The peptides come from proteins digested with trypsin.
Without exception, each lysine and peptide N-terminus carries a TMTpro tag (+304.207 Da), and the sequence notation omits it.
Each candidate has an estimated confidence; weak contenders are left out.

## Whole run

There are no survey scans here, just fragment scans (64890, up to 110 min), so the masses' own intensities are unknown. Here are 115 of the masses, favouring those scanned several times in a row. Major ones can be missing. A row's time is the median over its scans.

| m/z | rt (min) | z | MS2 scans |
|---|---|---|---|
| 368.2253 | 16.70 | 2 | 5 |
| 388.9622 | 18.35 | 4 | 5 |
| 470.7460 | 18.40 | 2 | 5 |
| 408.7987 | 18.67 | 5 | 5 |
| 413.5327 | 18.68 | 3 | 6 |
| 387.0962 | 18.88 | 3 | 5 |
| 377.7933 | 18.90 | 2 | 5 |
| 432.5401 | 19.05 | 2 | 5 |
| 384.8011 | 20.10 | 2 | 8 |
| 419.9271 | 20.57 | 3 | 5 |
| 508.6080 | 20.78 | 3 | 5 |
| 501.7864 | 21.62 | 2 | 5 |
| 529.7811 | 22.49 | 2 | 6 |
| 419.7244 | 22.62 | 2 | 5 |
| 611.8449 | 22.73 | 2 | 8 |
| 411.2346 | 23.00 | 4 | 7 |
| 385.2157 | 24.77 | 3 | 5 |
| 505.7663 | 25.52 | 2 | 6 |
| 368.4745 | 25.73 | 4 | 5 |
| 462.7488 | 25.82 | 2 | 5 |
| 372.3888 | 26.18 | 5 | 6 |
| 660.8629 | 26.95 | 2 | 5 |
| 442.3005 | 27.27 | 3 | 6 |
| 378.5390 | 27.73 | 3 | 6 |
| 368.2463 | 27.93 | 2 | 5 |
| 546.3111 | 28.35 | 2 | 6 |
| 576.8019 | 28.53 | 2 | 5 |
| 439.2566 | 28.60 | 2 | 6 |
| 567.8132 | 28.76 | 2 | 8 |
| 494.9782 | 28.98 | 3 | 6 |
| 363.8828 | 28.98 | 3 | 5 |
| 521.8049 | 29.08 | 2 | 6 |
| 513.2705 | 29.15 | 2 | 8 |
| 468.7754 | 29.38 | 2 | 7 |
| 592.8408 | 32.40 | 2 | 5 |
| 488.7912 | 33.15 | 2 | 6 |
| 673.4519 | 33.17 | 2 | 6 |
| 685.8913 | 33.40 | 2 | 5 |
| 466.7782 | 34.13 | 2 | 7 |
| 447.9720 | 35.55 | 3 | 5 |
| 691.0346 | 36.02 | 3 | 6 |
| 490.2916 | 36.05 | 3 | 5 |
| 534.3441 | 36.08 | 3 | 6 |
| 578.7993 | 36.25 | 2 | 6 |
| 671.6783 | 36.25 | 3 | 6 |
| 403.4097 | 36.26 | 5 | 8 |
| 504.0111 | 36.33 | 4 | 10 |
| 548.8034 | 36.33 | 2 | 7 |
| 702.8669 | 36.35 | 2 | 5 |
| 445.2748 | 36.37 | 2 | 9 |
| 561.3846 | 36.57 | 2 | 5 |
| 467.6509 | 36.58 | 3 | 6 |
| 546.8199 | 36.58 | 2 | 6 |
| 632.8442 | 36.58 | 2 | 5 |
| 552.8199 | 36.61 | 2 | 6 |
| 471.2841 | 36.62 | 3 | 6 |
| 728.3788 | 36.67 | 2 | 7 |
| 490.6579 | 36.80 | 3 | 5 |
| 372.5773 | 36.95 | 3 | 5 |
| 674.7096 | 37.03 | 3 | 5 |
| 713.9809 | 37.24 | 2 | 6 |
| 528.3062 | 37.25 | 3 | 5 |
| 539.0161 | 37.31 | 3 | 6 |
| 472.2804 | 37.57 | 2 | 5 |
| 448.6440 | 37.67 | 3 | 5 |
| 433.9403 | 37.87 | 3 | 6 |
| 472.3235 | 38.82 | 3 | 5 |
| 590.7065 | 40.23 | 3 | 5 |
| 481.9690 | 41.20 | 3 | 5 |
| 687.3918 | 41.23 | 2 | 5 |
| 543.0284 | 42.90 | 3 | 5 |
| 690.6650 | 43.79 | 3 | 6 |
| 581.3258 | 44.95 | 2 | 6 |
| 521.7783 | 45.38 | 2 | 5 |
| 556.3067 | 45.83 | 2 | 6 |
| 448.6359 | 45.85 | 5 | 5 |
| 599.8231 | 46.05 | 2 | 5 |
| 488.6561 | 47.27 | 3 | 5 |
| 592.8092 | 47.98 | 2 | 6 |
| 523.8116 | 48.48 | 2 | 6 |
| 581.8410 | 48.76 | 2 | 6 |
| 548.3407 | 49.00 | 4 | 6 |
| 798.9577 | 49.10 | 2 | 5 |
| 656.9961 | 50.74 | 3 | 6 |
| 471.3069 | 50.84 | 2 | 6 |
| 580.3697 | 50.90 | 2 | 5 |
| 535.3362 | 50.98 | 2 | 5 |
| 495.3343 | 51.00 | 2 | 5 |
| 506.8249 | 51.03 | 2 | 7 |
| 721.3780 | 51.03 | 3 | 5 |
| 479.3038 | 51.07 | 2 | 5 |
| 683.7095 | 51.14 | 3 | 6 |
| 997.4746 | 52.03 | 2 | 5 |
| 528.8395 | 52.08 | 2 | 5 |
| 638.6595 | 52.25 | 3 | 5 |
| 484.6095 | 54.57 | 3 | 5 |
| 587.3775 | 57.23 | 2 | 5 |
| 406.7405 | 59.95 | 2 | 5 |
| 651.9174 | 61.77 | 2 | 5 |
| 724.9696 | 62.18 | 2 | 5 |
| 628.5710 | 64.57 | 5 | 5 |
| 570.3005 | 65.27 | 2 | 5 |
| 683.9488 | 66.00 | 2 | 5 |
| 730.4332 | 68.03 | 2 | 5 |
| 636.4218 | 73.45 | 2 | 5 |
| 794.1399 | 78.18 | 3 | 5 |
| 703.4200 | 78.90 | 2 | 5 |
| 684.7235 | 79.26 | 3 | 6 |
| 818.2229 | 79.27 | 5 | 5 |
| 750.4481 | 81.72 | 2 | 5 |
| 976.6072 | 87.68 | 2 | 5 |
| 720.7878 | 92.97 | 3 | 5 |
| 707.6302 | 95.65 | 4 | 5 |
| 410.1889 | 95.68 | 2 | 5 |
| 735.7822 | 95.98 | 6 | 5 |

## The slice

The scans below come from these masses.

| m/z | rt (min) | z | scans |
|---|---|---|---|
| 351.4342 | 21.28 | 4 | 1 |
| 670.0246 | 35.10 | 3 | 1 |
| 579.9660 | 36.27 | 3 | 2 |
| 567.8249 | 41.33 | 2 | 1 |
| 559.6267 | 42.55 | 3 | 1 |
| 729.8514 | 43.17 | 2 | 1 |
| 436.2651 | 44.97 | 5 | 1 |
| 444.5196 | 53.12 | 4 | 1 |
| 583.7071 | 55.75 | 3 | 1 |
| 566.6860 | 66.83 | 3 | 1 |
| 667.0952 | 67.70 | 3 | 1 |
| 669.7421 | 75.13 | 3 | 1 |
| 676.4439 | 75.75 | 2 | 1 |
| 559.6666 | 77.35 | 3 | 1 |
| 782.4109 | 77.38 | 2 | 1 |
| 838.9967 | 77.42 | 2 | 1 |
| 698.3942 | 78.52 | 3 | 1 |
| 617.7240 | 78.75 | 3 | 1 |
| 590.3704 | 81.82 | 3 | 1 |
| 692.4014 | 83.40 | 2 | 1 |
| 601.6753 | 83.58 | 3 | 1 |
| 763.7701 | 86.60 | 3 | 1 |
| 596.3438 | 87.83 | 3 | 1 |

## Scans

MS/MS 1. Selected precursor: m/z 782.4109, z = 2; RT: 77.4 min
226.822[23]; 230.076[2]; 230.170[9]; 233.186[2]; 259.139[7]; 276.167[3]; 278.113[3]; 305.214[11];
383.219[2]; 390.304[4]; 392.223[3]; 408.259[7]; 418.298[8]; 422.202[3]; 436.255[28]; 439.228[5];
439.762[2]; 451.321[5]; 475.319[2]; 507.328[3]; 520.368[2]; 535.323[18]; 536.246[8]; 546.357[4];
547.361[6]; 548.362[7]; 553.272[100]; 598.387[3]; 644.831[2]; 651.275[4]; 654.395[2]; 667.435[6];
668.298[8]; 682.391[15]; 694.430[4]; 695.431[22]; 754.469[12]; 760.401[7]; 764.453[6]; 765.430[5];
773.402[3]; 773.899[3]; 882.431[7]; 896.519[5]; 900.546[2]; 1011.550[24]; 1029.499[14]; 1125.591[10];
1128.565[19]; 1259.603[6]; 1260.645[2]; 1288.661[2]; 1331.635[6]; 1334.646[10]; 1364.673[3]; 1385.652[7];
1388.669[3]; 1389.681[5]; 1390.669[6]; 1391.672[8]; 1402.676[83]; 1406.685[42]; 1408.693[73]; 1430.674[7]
Possible identities: {"MVFTLDNYTR": 0.99}
Peak assignments: 230.076 [internal DN]; 259.139 [y2-17]; 276.167 [y2]; 278.113 [internal NY]; 305.214 [tag ion]; 408.259 [a1]; 422.202 [y3-17]; 436.255 [b1]; 439.228 [y3]; 507.328 [a2]; 535.323 [b2]; 536.246 [y4-17]; 553.272 [y4]; 651.275 [y5-17]; 654.395 [a3]; 668.298 [y5]; 682.391 [b3]; 765.430 [b4-18]; 773.402 [prec-18^2]; 773.899 [prec-17^2]; 882.431 [y7]; 896.519 [b5]; 1011.550 [b6]; 1029.499 [y8]; 1125.591 [b7]; 1128.565 [y9]; 1288.661 [b8]

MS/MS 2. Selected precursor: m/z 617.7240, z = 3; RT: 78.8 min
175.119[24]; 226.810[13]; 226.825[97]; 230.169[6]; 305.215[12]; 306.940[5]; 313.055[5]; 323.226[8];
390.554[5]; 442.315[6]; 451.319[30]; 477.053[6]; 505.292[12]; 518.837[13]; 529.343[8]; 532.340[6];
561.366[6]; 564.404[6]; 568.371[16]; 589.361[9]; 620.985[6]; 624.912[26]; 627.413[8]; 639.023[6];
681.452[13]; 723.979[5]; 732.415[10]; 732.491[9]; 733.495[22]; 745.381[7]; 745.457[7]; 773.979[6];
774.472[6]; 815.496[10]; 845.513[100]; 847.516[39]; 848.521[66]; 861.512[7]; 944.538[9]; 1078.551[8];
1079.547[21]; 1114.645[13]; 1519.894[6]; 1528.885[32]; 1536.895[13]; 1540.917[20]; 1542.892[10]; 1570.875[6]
Possible identities: {"KGIEVLLLSDR": 0.99}
Peak assignments: 175.119 [y1]; 305.215 [tag ion]; 518.837 [b4^2]; 568.371 [b5^2]; 624.912 [b6^2]; 681.452 [b7^2]; 815.496 [y7]; 944.538 [y8]; 1114.645 [y10]

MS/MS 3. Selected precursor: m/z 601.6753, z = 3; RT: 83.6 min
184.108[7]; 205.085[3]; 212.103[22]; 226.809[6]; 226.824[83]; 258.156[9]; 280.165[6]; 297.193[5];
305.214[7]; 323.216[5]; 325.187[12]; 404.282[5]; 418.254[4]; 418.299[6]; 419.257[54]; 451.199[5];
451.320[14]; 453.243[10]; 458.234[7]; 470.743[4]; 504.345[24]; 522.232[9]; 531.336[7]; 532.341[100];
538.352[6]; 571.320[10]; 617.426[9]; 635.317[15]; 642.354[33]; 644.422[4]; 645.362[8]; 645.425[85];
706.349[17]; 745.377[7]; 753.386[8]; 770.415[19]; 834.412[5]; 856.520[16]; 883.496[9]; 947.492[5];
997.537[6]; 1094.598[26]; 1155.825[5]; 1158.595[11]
Possible identities: {"NIIPNLQALAEM[+15.9949]R": 0.99}
Peak assignments: 184.108 [internal PN-28]; 212.103 [internal PN]; 258.156 [y2-64]; 305.214 [tag ion]; 325.187 [internal IPN]; 419.257 [b1]; 451.199 [y3]; 453.243 [internal PNLQ]; 458.234 [y4-64]; 504.345 [a2]; 522.232 [y4]; 532.341 [b2]; 571.320 [y5-64]; 617.426 [a3]; 635.317 [y5]; 642.354 [y6-64]; 645.425 [b3]; 706.349 [y6]; 770.415 [y7-64]; 834.412 [y7]; 856.520 [b5]; 883.496 [y8-64]; 947.492 [y8]; 997.537 [y9-64]; 1094.598 [y10-64]; 1158.595 [y10]

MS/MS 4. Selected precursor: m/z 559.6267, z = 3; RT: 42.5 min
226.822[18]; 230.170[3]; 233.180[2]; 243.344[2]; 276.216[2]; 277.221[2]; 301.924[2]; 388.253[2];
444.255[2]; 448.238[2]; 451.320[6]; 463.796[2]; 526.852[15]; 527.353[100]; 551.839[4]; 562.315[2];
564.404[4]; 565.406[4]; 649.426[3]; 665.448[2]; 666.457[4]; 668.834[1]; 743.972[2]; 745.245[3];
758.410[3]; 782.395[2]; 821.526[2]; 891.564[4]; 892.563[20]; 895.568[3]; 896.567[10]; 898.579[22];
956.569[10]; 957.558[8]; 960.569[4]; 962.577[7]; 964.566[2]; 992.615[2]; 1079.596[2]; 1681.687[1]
Possible identities: unidentified

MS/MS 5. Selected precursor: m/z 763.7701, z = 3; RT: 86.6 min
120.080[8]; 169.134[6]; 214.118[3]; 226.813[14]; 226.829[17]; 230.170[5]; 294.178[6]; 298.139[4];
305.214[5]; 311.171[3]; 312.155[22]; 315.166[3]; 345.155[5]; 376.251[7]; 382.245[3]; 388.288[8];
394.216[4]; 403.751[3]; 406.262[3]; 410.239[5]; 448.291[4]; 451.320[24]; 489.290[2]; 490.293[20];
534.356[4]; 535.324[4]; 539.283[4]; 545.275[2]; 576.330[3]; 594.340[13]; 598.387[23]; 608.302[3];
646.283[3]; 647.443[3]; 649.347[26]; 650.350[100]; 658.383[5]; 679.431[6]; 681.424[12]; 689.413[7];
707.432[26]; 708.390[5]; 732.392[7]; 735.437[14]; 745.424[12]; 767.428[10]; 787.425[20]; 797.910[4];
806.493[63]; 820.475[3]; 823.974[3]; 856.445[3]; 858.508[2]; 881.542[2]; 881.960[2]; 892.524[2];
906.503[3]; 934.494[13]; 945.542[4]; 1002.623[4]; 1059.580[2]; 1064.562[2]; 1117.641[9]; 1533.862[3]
Possible identities: {"TTSIVPVDLNSLM[+15.9949]FK": 0.99}
Peak assignments: 120.080 [imm. F]; 305.214 [tag ion]; 312.155 [internal PVD]; 315.166 [internal LNS]; 406.262 [b1]; 451.320 [y1]; 539.283 [internal PVDLN]; 576.330 [b3-18]; 594.340 [b3]; 598.387 [y2]; 679.431 [a4]; 681.424 [y3-64]; 689.413 [b4-18]; 707.432 [b4]; 745.424 [y3]; 806.493 [b5]; 858.508 [y4]; 881.542 [y5-64]; 945.542 [y5]; 1002.623 [b7]; 1059.580 [y6]; 1117.641 [b8]

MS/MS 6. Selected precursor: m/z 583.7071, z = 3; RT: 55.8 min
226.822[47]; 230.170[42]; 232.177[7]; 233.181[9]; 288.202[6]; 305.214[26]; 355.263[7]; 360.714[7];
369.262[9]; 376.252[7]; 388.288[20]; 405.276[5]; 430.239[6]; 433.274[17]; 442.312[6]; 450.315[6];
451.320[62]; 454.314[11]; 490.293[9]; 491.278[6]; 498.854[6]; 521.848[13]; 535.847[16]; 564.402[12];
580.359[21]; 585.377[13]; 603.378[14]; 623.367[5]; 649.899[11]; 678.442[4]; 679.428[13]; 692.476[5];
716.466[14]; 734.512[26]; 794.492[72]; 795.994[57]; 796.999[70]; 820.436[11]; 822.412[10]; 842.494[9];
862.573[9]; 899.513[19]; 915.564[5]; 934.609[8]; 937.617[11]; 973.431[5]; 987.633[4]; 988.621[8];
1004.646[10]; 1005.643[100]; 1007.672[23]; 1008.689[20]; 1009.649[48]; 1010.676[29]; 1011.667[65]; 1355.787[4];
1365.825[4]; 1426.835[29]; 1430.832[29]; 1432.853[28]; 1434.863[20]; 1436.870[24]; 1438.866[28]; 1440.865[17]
Possible identities: {"KLGYVEK": 0.90}
Peak assignments: 305.214 [tag ion]; 369.262 [b1^2]; 451.320 [y1]; 454.314 [b3^2]; 535.847 [b4^2]; 580.359 [y2]; 585.377 [b5^2]; 649.899 [b6^2]; 679.428 [y3]; 842.494 [y4]; 899.513 [y5]

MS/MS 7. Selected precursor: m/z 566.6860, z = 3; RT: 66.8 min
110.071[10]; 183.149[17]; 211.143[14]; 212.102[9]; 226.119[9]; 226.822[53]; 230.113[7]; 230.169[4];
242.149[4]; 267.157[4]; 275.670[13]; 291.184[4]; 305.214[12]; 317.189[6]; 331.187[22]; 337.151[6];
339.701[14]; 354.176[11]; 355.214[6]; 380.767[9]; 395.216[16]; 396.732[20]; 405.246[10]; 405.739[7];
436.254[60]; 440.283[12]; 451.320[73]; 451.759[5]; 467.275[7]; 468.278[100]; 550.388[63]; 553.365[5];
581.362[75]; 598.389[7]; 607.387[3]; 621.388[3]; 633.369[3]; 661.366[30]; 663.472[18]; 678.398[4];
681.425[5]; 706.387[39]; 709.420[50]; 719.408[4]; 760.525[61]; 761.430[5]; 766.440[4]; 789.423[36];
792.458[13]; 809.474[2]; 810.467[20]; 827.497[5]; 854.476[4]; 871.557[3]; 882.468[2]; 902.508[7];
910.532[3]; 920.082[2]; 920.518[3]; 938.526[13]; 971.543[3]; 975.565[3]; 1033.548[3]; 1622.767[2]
Possible identities: {"YLQTQPLVK": 0.99}
Peak assignments: 183.149 [internal PL-28]; 211.143 [internal PL]; 212.102 [internal QT-18]; 226.119 [internal QP]; 230.113 [internal QT]; 242.149 [internal LQ]; 305.214 [tag ion]; 380.767 [y4^2]; 440.283 [a1]; 451.320 [y1]; 468.278 [b1]; 550.388 [y2]; 553.365 [a2]; 581.362 [b2]; 663.472 [y3]; 681.425 [a3]; 709.420 [b3]; 760.525 [y4]; 792.458 [b4-18]; 810.467 [b4]; 871.557 [y5-17]; 910.532 [a5]; 920.518 [b5-18]; 938.526 [b5]

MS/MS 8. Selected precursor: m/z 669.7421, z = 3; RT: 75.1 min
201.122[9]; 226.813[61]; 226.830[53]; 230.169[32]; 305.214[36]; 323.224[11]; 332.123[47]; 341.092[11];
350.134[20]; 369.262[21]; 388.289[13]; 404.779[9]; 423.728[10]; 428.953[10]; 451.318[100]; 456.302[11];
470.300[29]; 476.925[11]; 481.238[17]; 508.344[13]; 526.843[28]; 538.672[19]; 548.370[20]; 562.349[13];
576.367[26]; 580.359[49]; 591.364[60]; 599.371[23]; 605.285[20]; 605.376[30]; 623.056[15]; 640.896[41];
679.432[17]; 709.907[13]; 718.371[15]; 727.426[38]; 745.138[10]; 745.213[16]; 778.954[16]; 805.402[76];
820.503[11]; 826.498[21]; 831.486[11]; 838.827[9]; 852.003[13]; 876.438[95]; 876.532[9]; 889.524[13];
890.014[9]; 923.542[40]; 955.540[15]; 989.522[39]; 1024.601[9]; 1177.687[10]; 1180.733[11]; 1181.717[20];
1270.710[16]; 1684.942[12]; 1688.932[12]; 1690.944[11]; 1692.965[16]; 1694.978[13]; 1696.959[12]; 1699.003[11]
Possible identities: {"KAMIEVFEK": 0.99}
Peak assignments: 305.214 [tag ion]; 369.262 [b1^2]; 404.779 [b2^2]; 451.318 [y1]; 470.300 [b3^2]; 526.843 [b4^2]; 562.349 [y2-18]; 580.359 [y2]; 591.364 [b5^2]; 640.896 [b6^2]; 727.426 [y3]; 778.954 [b8^2]; 826.498 [y4]; 955.540 [y5]; 1181.717 [b5]; 1270.710 [y8]

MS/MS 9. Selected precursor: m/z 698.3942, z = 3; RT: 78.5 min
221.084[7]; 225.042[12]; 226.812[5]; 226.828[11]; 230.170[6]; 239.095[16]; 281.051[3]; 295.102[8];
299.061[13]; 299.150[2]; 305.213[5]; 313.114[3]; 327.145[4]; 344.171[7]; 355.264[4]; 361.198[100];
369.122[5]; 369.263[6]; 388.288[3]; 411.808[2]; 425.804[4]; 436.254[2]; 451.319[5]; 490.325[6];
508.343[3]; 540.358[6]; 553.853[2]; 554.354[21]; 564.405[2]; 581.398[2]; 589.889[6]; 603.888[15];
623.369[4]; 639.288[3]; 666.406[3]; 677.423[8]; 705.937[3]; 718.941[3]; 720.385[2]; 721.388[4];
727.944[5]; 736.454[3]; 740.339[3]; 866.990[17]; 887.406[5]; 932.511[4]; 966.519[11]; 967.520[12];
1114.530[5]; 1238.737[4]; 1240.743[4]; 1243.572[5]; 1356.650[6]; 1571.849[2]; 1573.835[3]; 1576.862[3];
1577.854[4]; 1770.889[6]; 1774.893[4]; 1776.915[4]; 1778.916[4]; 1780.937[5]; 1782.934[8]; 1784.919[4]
Possible identities: {"KIEQVFTYDWR": 0.99}
Peak assignments: 305.213 [tag ion]; 344.171 [y2-17]; 361.198 [y2]; 369.263 [b1^2]; 425.804 [b2^2]; 490.325 [b3^2]; 554.354 [b4^2]; 603.888 [b5^2]; 639.288 [y4]; 677.423 [b6^2]; 718.941 [b7-18^2]; 727.944 [b7^2]; 740.339 [y5]; 866.990 [b9^2]; 887.406 [y6]; 1114.530 [y8]; 1243.572 [y9]; 1356.650 [y10]

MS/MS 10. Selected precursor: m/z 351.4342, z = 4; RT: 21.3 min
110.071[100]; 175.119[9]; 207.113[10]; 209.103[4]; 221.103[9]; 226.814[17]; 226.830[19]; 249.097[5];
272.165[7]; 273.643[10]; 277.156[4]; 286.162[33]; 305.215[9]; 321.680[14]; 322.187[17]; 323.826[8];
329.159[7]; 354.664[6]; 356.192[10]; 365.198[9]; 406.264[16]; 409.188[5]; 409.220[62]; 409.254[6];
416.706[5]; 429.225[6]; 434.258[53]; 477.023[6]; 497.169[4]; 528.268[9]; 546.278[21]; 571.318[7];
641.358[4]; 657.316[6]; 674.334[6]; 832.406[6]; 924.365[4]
Possible identities: {"EHASQHSFR": 0.99}
Peak assignments: 110.071 [imm. H]; 175.119 [y1]; 209.103 [internal HA]; 273.643 [y4^2]; 277.156 [b2-18^2]; 286.162 [b2^2]; 305.215 [tag ion]; 321.680 [b3^2]; 322.187 [y2]; 323.826 [y8^3]; 329.159 [y5-17^2]; 356.192 [b4-18^2]; 365.198 [b4^2]; 406.264 [a1]; 409.220 [y3]; 416.706 [y7^2]; 429.225 [b5^2]; 434.258 [b1]; 528.268 [y4-18]; 546.278 [y4]; 571.318 [b2]; 657.316 [y5-17]; 674.334 [y5]; 832.406 [y7]

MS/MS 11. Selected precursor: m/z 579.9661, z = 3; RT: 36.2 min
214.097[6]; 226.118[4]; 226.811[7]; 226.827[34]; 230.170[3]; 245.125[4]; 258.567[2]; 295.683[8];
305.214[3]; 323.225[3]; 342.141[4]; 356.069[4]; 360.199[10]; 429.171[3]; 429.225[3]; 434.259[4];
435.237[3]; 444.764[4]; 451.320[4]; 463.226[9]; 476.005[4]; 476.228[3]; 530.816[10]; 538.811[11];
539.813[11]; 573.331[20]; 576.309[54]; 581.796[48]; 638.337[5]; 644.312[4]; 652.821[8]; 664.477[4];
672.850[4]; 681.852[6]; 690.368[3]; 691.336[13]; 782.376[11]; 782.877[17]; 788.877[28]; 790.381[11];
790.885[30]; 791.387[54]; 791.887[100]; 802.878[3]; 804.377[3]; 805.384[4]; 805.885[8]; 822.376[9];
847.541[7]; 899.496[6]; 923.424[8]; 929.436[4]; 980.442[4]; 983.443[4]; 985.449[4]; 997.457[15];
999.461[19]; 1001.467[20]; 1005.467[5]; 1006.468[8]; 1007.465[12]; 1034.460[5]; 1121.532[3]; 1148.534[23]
Possible identities: {"ERPQTMDISNSR": 0.99}
Peak assignments: 245.125 [y2-17]; 295.683 [b2^2]; 305.214 [tag ion]; 434.259 [b1]; 463.226 [y4]; 573.331 [b2-17]; 576.309 [y5]; 581.796 [b7^2]; 638.337 [b8^2]; 644.312 [y11-17^2]; 652.821 [y11^2]; 672.850 [b9-18^2]; 681.852 [b9^2]; 691.336 [y6]; 822.376 [y7]; 899.496 [b5-17]; 923.424 [y8]; 1034.460 [y9-17]; 1148.534 [y10]

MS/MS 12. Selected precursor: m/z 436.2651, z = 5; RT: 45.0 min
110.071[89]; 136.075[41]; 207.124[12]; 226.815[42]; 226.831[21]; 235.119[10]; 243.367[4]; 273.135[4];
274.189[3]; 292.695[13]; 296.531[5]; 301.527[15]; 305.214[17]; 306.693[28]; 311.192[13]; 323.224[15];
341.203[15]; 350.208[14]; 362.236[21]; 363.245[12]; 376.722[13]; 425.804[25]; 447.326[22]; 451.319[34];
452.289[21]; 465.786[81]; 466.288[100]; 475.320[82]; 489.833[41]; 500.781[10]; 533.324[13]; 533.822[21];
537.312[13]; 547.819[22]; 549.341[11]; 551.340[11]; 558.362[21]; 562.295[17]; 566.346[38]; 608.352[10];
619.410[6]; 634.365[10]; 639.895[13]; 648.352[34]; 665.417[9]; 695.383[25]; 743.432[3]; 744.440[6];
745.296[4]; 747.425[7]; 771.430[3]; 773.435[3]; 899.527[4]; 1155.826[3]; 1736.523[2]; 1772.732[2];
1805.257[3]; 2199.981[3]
Possible identities: {"IKQHYPHVDK": 0.99}
Peak assignments: 110.071 [imm. H]; 136.075 [imm. Y]; 305.214 [tag ion]; 425.804 [b2^2]; 451.319 [y1]; 489.833 [b3^2]; 558.362 [b4^2]; 566.346 [y2]; 639.895 [b5^2]; 665.417 [y3]; 899.527 [y5]

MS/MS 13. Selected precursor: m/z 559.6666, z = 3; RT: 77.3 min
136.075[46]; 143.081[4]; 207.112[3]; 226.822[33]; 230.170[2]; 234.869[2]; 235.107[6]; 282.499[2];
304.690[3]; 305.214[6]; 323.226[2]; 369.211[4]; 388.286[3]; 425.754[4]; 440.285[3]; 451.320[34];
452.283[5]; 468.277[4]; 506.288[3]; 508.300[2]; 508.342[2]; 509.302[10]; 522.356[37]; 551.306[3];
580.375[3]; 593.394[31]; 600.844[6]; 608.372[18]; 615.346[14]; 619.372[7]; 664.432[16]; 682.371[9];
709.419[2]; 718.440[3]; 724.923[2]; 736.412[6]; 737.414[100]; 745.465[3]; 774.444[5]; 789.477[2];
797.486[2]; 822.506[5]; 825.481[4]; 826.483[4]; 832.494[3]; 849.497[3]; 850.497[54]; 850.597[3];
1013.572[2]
Possible identities: {"FGVEIYAAAK": 0.99}
Peak assignments: 136.075 [imm. Y]; 143.081 [internal AA]; 207.112 [internal YA-28]; 235.107 [internal YA]; 305.214 [tag ion]; 451.320 [y1]; 452.283 [b1]; 509.302 [b2]; 522.356 [y2]; 580.375 [a3]; 593.394 [y3]; 608.372 [b3]; 664.432 [y4]; 709.419 [a4]; 737.414 [b4]; 822.506 [a5]; 832.494 [b5-18]; 850.497 [b5]

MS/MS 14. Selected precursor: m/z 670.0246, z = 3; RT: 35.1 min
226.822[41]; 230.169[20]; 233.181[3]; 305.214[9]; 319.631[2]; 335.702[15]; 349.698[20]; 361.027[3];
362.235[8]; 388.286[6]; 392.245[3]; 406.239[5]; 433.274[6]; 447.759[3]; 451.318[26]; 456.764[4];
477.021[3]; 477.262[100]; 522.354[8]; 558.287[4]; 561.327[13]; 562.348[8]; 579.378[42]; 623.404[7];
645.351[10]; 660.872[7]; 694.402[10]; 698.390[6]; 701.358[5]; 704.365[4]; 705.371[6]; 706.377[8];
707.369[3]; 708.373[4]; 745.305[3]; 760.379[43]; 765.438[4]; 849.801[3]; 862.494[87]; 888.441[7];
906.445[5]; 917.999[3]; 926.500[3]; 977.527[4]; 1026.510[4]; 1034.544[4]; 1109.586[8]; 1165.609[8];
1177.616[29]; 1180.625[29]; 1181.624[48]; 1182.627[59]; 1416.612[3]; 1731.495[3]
Possible identities: {"QQHLTENDDTAK": 0.90}
Peak assignments: 305.214 [tag ion]; 349.698 [b3^2]; 406.239 [b4^2]; 433.274 [b1]; 447.759 [b5-18^2]; 451.318 [y1]; 456.764 [b5^2]; 522.354 [y2]; 561.327 [b2]; 623.404 [y3]; 698.390 [b3]

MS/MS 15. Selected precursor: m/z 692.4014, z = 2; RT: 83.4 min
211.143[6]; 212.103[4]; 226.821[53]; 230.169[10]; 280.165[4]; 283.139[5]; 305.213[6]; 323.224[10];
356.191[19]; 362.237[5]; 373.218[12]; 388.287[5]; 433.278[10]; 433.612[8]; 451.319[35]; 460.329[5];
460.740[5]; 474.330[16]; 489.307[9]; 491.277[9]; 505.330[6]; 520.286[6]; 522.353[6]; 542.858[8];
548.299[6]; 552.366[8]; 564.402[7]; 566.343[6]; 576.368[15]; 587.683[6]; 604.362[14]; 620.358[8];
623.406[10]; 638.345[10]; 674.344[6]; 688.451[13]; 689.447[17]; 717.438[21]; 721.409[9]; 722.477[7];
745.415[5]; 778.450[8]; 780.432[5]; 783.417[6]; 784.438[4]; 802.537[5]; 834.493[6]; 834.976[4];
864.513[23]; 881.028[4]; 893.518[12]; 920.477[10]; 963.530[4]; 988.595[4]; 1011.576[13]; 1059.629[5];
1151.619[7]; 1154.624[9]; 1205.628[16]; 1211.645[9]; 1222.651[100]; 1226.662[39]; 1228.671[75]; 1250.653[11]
Possible identities: {"GELLFFPTR": 0.99}
Peak assignments: 305.213 [tag ion]; 356.191 [y3-17]; 362.237 [b1]; 373.218 [y3]; 491.277 [b2]; 520.286 [y4]; 576.368 [a3]; 604.362 [b3]; 689.447 [a4]; 717.438 [b4]; 780.432 [y6]; 864.513 [b5]; 893.518 [y7]; 1011.576 [b6]

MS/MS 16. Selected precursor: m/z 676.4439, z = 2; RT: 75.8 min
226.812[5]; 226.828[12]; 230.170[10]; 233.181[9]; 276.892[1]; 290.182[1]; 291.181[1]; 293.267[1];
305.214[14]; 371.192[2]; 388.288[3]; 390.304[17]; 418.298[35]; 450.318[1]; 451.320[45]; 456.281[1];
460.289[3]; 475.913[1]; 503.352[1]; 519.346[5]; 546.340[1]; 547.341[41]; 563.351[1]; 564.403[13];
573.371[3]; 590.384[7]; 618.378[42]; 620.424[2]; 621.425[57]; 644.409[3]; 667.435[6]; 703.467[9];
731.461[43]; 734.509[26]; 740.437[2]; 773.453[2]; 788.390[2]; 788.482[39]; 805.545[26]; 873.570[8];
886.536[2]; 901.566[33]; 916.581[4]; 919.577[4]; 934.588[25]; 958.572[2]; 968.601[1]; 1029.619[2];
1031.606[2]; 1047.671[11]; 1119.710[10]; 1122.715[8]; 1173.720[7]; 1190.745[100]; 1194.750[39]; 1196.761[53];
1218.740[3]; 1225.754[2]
Possible identities: {"LEALGIK": 0.99}
Peak assignments: 305.214 [tag ion]; 371.192 [internal EALG]; 390.304 [a1]; 418.298 [b1]; 451.320 [y1]; 519.346 [a2]; 547.341 [b2]; 564.403 [y2]; 590.384 [a3]; 618.378 [b3]; 621.425 [y3]; 667.435 [prec-18^2]; 703.467 [a4]; 731.461 [b4]; 734.509 [y4]; 788.482 [b5]; 805.545 [y5]; 873.570 [a6]; 901.566 [b6]; 916.581 [y6-18]; 934.588 [y6]

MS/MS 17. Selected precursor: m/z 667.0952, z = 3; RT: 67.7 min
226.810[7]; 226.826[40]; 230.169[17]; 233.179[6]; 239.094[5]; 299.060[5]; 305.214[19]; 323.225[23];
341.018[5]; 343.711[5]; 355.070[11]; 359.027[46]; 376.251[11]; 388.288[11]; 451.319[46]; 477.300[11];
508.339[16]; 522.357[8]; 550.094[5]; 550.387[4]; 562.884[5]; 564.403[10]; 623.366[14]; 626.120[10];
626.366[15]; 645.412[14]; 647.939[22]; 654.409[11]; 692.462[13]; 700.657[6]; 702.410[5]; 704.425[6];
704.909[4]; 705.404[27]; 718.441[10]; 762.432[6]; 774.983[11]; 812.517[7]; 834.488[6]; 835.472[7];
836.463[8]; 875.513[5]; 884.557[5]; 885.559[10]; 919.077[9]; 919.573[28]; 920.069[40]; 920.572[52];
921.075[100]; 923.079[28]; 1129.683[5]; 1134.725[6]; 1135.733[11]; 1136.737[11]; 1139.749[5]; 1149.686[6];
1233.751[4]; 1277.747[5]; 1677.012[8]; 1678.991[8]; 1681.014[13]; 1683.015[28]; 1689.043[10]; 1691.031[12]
Possible identities: {"ATIDGLKQLK": 0.99}
Peak assignments: 305.214 [tag ion]; 376.251 [b1]; 451.319 [y1]; 477.300 [b2]; 562.884 [y4^2]; 564.403 [y2]; 645.412 [b7-18^2]; 647.939 [y6^2]; 654.409 [b7^2]; 692.462 [y3]; 705.404 [b4]; 718.441 [b8^2]; 762.432 [b5]; 774.983 [b9^2]; 812.517 [y9^2]; 875.513 [b6]

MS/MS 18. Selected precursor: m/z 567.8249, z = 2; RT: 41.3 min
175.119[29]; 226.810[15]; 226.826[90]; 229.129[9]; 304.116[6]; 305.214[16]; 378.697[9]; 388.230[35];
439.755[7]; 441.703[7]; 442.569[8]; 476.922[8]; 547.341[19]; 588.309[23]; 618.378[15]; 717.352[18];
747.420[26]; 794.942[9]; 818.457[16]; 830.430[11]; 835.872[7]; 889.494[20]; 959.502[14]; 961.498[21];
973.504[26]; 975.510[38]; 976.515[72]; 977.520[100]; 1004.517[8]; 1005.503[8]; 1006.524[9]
Possible identities: {"LEAEAAAR": 0.99}
Peak assignments: 175.119 [y1]; 229.129 [y2-17]; 305.214 [tag ion]; 388.230 [y4]; 547.341 [b2]; 588.309 [y6]; 618.378 [b3]; 717.352 [y7]; 747.420 [b4]; 818.457 [b5]; 889.494 [b6]

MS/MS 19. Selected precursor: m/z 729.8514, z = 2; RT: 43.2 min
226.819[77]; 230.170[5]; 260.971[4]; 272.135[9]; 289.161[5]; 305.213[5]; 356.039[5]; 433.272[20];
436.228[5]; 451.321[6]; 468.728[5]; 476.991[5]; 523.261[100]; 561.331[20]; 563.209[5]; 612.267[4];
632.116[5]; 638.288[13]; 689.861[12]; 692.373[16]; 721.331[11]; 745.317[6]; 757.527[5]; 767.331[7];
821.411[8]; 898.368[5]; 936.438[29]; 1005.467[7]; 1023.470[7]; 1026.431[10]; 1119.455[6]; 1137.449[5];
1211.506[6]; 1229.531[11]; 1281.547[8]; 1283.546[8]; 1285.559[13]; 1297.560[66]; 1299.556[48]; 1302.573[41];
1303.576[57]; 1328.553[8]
Possible identities: {"QQMEDSFNR": 0.99}
Peak assignments: 272.135 [y2-17]; 289.161 [y2]; 305.213 [tag ion]; 433.272 [b1]; 436.228 [y3]; 523.261 [y4]; 561.331 [b2]; 638.288 [y5]; 692.373 [b3]; 721.331 [prec-17^2]; 767.331 [y6]; 821.411 [b4]; 898.368 [y7]; 936.438 [b5]; 1005.467 [b6-18]; 1023.470 [b6]; 1026.431 [y8]

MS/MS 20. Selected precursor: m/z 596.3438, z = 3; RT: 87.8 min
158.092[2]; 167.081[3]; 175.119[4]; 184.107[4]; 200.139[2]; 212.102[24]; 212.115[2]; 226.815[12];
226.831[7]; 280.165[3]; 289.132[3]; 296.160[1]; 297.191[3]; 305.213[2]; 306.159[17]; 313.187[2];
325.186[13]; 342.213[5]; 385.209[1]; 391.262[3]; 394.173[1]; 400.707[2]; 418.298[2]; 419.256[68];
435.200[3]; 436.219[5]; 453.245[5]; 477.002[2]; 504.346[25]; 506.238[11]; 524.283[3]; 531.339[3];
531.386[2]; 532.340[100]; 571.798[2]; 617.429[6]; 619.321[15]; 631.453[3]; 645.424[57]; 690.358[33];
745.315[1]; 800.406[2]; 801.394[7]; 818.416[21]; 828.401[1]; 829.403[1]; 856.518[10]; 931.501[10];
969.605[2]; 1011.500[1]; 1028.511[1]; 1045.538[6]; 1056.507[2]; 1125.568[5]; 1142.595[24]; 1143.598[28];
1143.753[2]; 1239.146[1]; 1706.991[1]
Against scan 3, this peptide measures about 15.99 Da lighter. Shared peaks include scan 3's b1, b2, b3 and b5. Shifted by that mass: scan 3's y3 to 435.200, y4 to 506.238, y5 to 619.321, y6 to 690.358, y7 to 818.416.
Possible identities: {"NIIPNLQALAEMR": 0.99}
Peak assignments: 158.092 [y1-17]; 175.119 [y1]; 184.107 [internal PN-28]; 212.102 [internal PN]; 289.132 [y2-17]; 305.213 [tag ion]; 306.159 [y2]; 313.187 [internal LQA]; 325.186 [internal IPN]; 385.209 [internal ALAE]; 391.262 [a1]; 400.707 [y7-18^2]; 419.256 [b1]; 435.200 [y3]; 453.245 [internal PNLQ]; 504.346 [a2]; 506.238 [y4]; 524.283 [internal PNLQA]; 532.340 [b2]; 571.798 [y10^2]; 617.429 [a3]; 619.321 [y5]; 645.424 [b3]; 690.358 [y6]; 800.406 [y7-18]; 801.394 [y7-17]; 818.416 [y7]; 856.518 [b5]; 931.501 [y8]; 969.605 [b6]; 1028.511 [y9-17]; 1045.538 [y9]; 1125.568 [y10-17]; 1142.595 [y10]; 1143.598 [y10 iso1]

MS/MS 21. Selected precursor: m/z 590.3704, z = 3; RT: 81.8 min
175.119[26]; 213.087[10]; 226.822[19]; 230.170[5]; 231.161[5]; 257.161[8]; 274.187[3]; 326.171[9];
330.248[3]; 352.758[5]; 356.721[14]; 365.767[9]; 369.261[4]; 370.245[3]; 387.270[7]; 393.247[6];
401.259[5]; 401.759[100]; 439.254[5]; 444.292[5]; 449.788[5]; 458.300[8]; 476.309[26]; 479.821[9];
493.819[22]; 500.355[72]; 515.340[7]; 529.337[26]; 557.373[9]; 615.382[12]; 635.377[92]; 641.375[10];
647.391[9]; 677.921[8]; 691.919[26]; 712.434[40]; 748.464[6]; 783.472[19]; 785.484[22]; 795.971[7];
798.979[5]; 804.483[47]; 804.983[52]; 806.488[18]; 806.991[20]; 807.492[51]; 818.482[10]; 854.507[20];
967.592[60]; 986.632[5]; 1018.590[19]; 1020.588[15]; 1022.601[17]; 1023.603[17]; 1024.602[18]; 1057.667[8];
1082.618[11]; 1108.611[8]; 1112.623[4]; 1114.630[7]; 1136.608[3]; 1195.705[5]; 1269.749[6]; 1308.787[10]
Possible identities: {"RLLDLAAPDIIVR": 0.99}
Peak assignments: 175.119 [y1]; 213.087 [internal PD]; 231.161 [b1^2]; 257.161 [y2-17]; 274.187 [y2]; 326.171 [internal PDI]; 356.721 [y6^2]; 369.261 [y3-18]; 370.245 [y3-17]; 387.270 [y3]; 393.247 [b4-17^2]; 401.759 [b4^2]; 439.254 [internal PDII]; 449.788 [b5-17^2]; 458.300 [b5^2]; 493.819 [b6^2]; 500.355 [y4]; 529.337 [b7^2]; 557.373 [b2-17]; 615.382 [y5]; 635.377 [b9^2]; 691.919 [b10^2]; 712.434 [y6]; 748.464 [b11^2]; 783.472 [y7]; 785.484 [b4-17]; 854.507 [y8]; 967.592 [y9]; 986.632 [b6]; 1057.667 [b7]; 1082.618 [y10]; 1195.705 [y11]; 1269.749 [b9]; 1308.787 [y12]

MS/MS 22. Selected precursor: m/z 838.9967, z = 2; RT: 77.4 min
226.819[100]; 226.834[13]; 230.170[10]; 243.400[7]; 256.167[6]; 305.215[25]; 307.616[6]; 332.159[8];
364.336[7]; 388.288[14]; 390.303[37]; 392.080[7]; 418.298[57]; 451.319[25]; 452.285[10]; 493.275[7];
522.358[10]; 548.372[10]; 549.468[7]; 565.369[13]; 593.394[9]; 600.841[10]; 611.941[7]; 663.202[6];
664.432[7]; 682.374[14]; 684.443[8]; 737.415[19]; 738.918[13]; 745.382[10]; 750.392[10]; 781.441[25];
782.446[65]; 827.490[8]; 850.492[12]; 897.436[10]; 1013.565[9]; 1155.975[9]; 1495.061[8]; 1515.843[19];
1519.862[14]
The same neutral mass as scan 13, at another charge and at about the same time. Shared peaks include that scan's b1, b4, b5, y1, y2, y3 and y4.
Possible identities: {"FGVEIYAAAK": 0.99}
Peak assignments: 305.215 [tag ion]; 451.319 [y1]; 452.285 [b1]; 522.358 [y2]; 593.394 [y3]; 664.432 [y4]; 737.415 [b4]; 827.490 [y5]; 850.492 [b5]; 1013.565 [b6]

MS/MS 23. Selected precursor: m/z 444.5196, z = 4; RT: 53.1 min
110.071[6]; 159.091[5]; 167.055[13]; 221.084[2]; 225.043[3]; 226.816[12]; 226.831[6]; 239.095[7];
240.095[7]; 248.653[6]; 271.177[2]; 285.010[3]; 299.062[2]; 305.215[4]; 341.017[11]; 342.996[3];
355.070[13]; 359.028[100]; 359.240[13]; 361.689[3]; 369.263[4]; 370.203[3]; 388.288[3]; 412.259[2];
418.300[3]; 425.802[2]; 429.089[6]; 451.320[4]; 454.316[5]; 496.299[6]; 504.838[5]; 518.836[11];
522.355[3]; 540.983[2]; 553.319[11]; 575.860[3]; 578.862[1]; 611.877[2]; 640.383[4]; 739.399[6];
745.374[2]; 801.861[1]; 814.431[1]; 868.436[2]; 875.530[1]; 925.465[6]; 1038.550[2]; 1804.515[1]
Possible identities: {"KIGEWGHAIR": 0.99}
Peak assignments: 110.071 [imm. H]; 159.091 [imm. W]; 248.653 [y4^2]; 271.177 [y2-17]; 305.215 [tag ion]; 359.240 [y3]; 361.689 [y6-17^2]; 369.263 [b1^2]; 370.203 [y6^2]; 425.802 [b2^2]; 454.316 [b3^2]; 496.299 [y4]; 518.836 [b4^2]; 553.319 [y5]; 611.877 [b5^2]; 640.383 [b6^2]; 739.399 [y6]; 868.436 [y7]; 925.465 [y8]; 1038.550 [y9]

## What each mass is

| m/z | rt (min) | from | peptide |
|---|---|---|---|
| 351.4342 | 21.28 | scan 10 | EHASQHSFR |
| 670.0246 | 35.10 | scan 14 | QQHLTENDDTAK |
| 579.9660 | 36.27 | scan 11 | ERPQTMDISNSR |
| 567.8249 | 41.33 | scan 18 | LEAEAAAR |
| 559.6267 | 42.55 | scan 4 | unknown |
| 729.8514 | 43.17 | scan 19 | QQMEDSFNR |
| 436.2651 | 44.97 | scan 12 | IKQHYPHVDK |
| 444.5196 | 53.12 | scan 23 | KIGEWGHAIR |
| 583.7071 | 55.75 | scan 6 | KLGYVEK |
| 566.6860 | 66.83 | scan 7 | YLQTQPLVK |
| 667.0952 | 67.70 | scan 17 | ATIDGLKQLK |
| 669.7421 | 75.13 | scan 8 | KAMIEVFEK |
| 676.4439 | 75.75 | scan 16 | LEALGIK |
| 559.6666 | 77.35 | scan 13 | FGVEIYAAAK |
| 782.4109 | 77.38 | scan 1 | MVFTLDNYTR |
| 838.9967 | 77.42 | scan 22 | FGVEIYAAAK |
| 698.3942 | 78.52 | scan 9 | KIEQVFTYDWR |
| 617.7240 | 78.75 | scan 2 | KGIEVLLLSDR |
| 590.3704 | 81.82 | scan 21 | RLLDLAAPDIIVR |
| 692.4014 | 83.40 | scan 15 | GELLFFPTR |
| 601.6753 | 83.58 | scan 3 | NIIPNLQALAEM[+15.9949]R |
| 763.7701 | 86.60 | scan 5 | TTSIVPVDLNSLM[+15.9949]FK |
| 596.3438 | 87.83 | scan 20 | NIIPNLQALAEMR |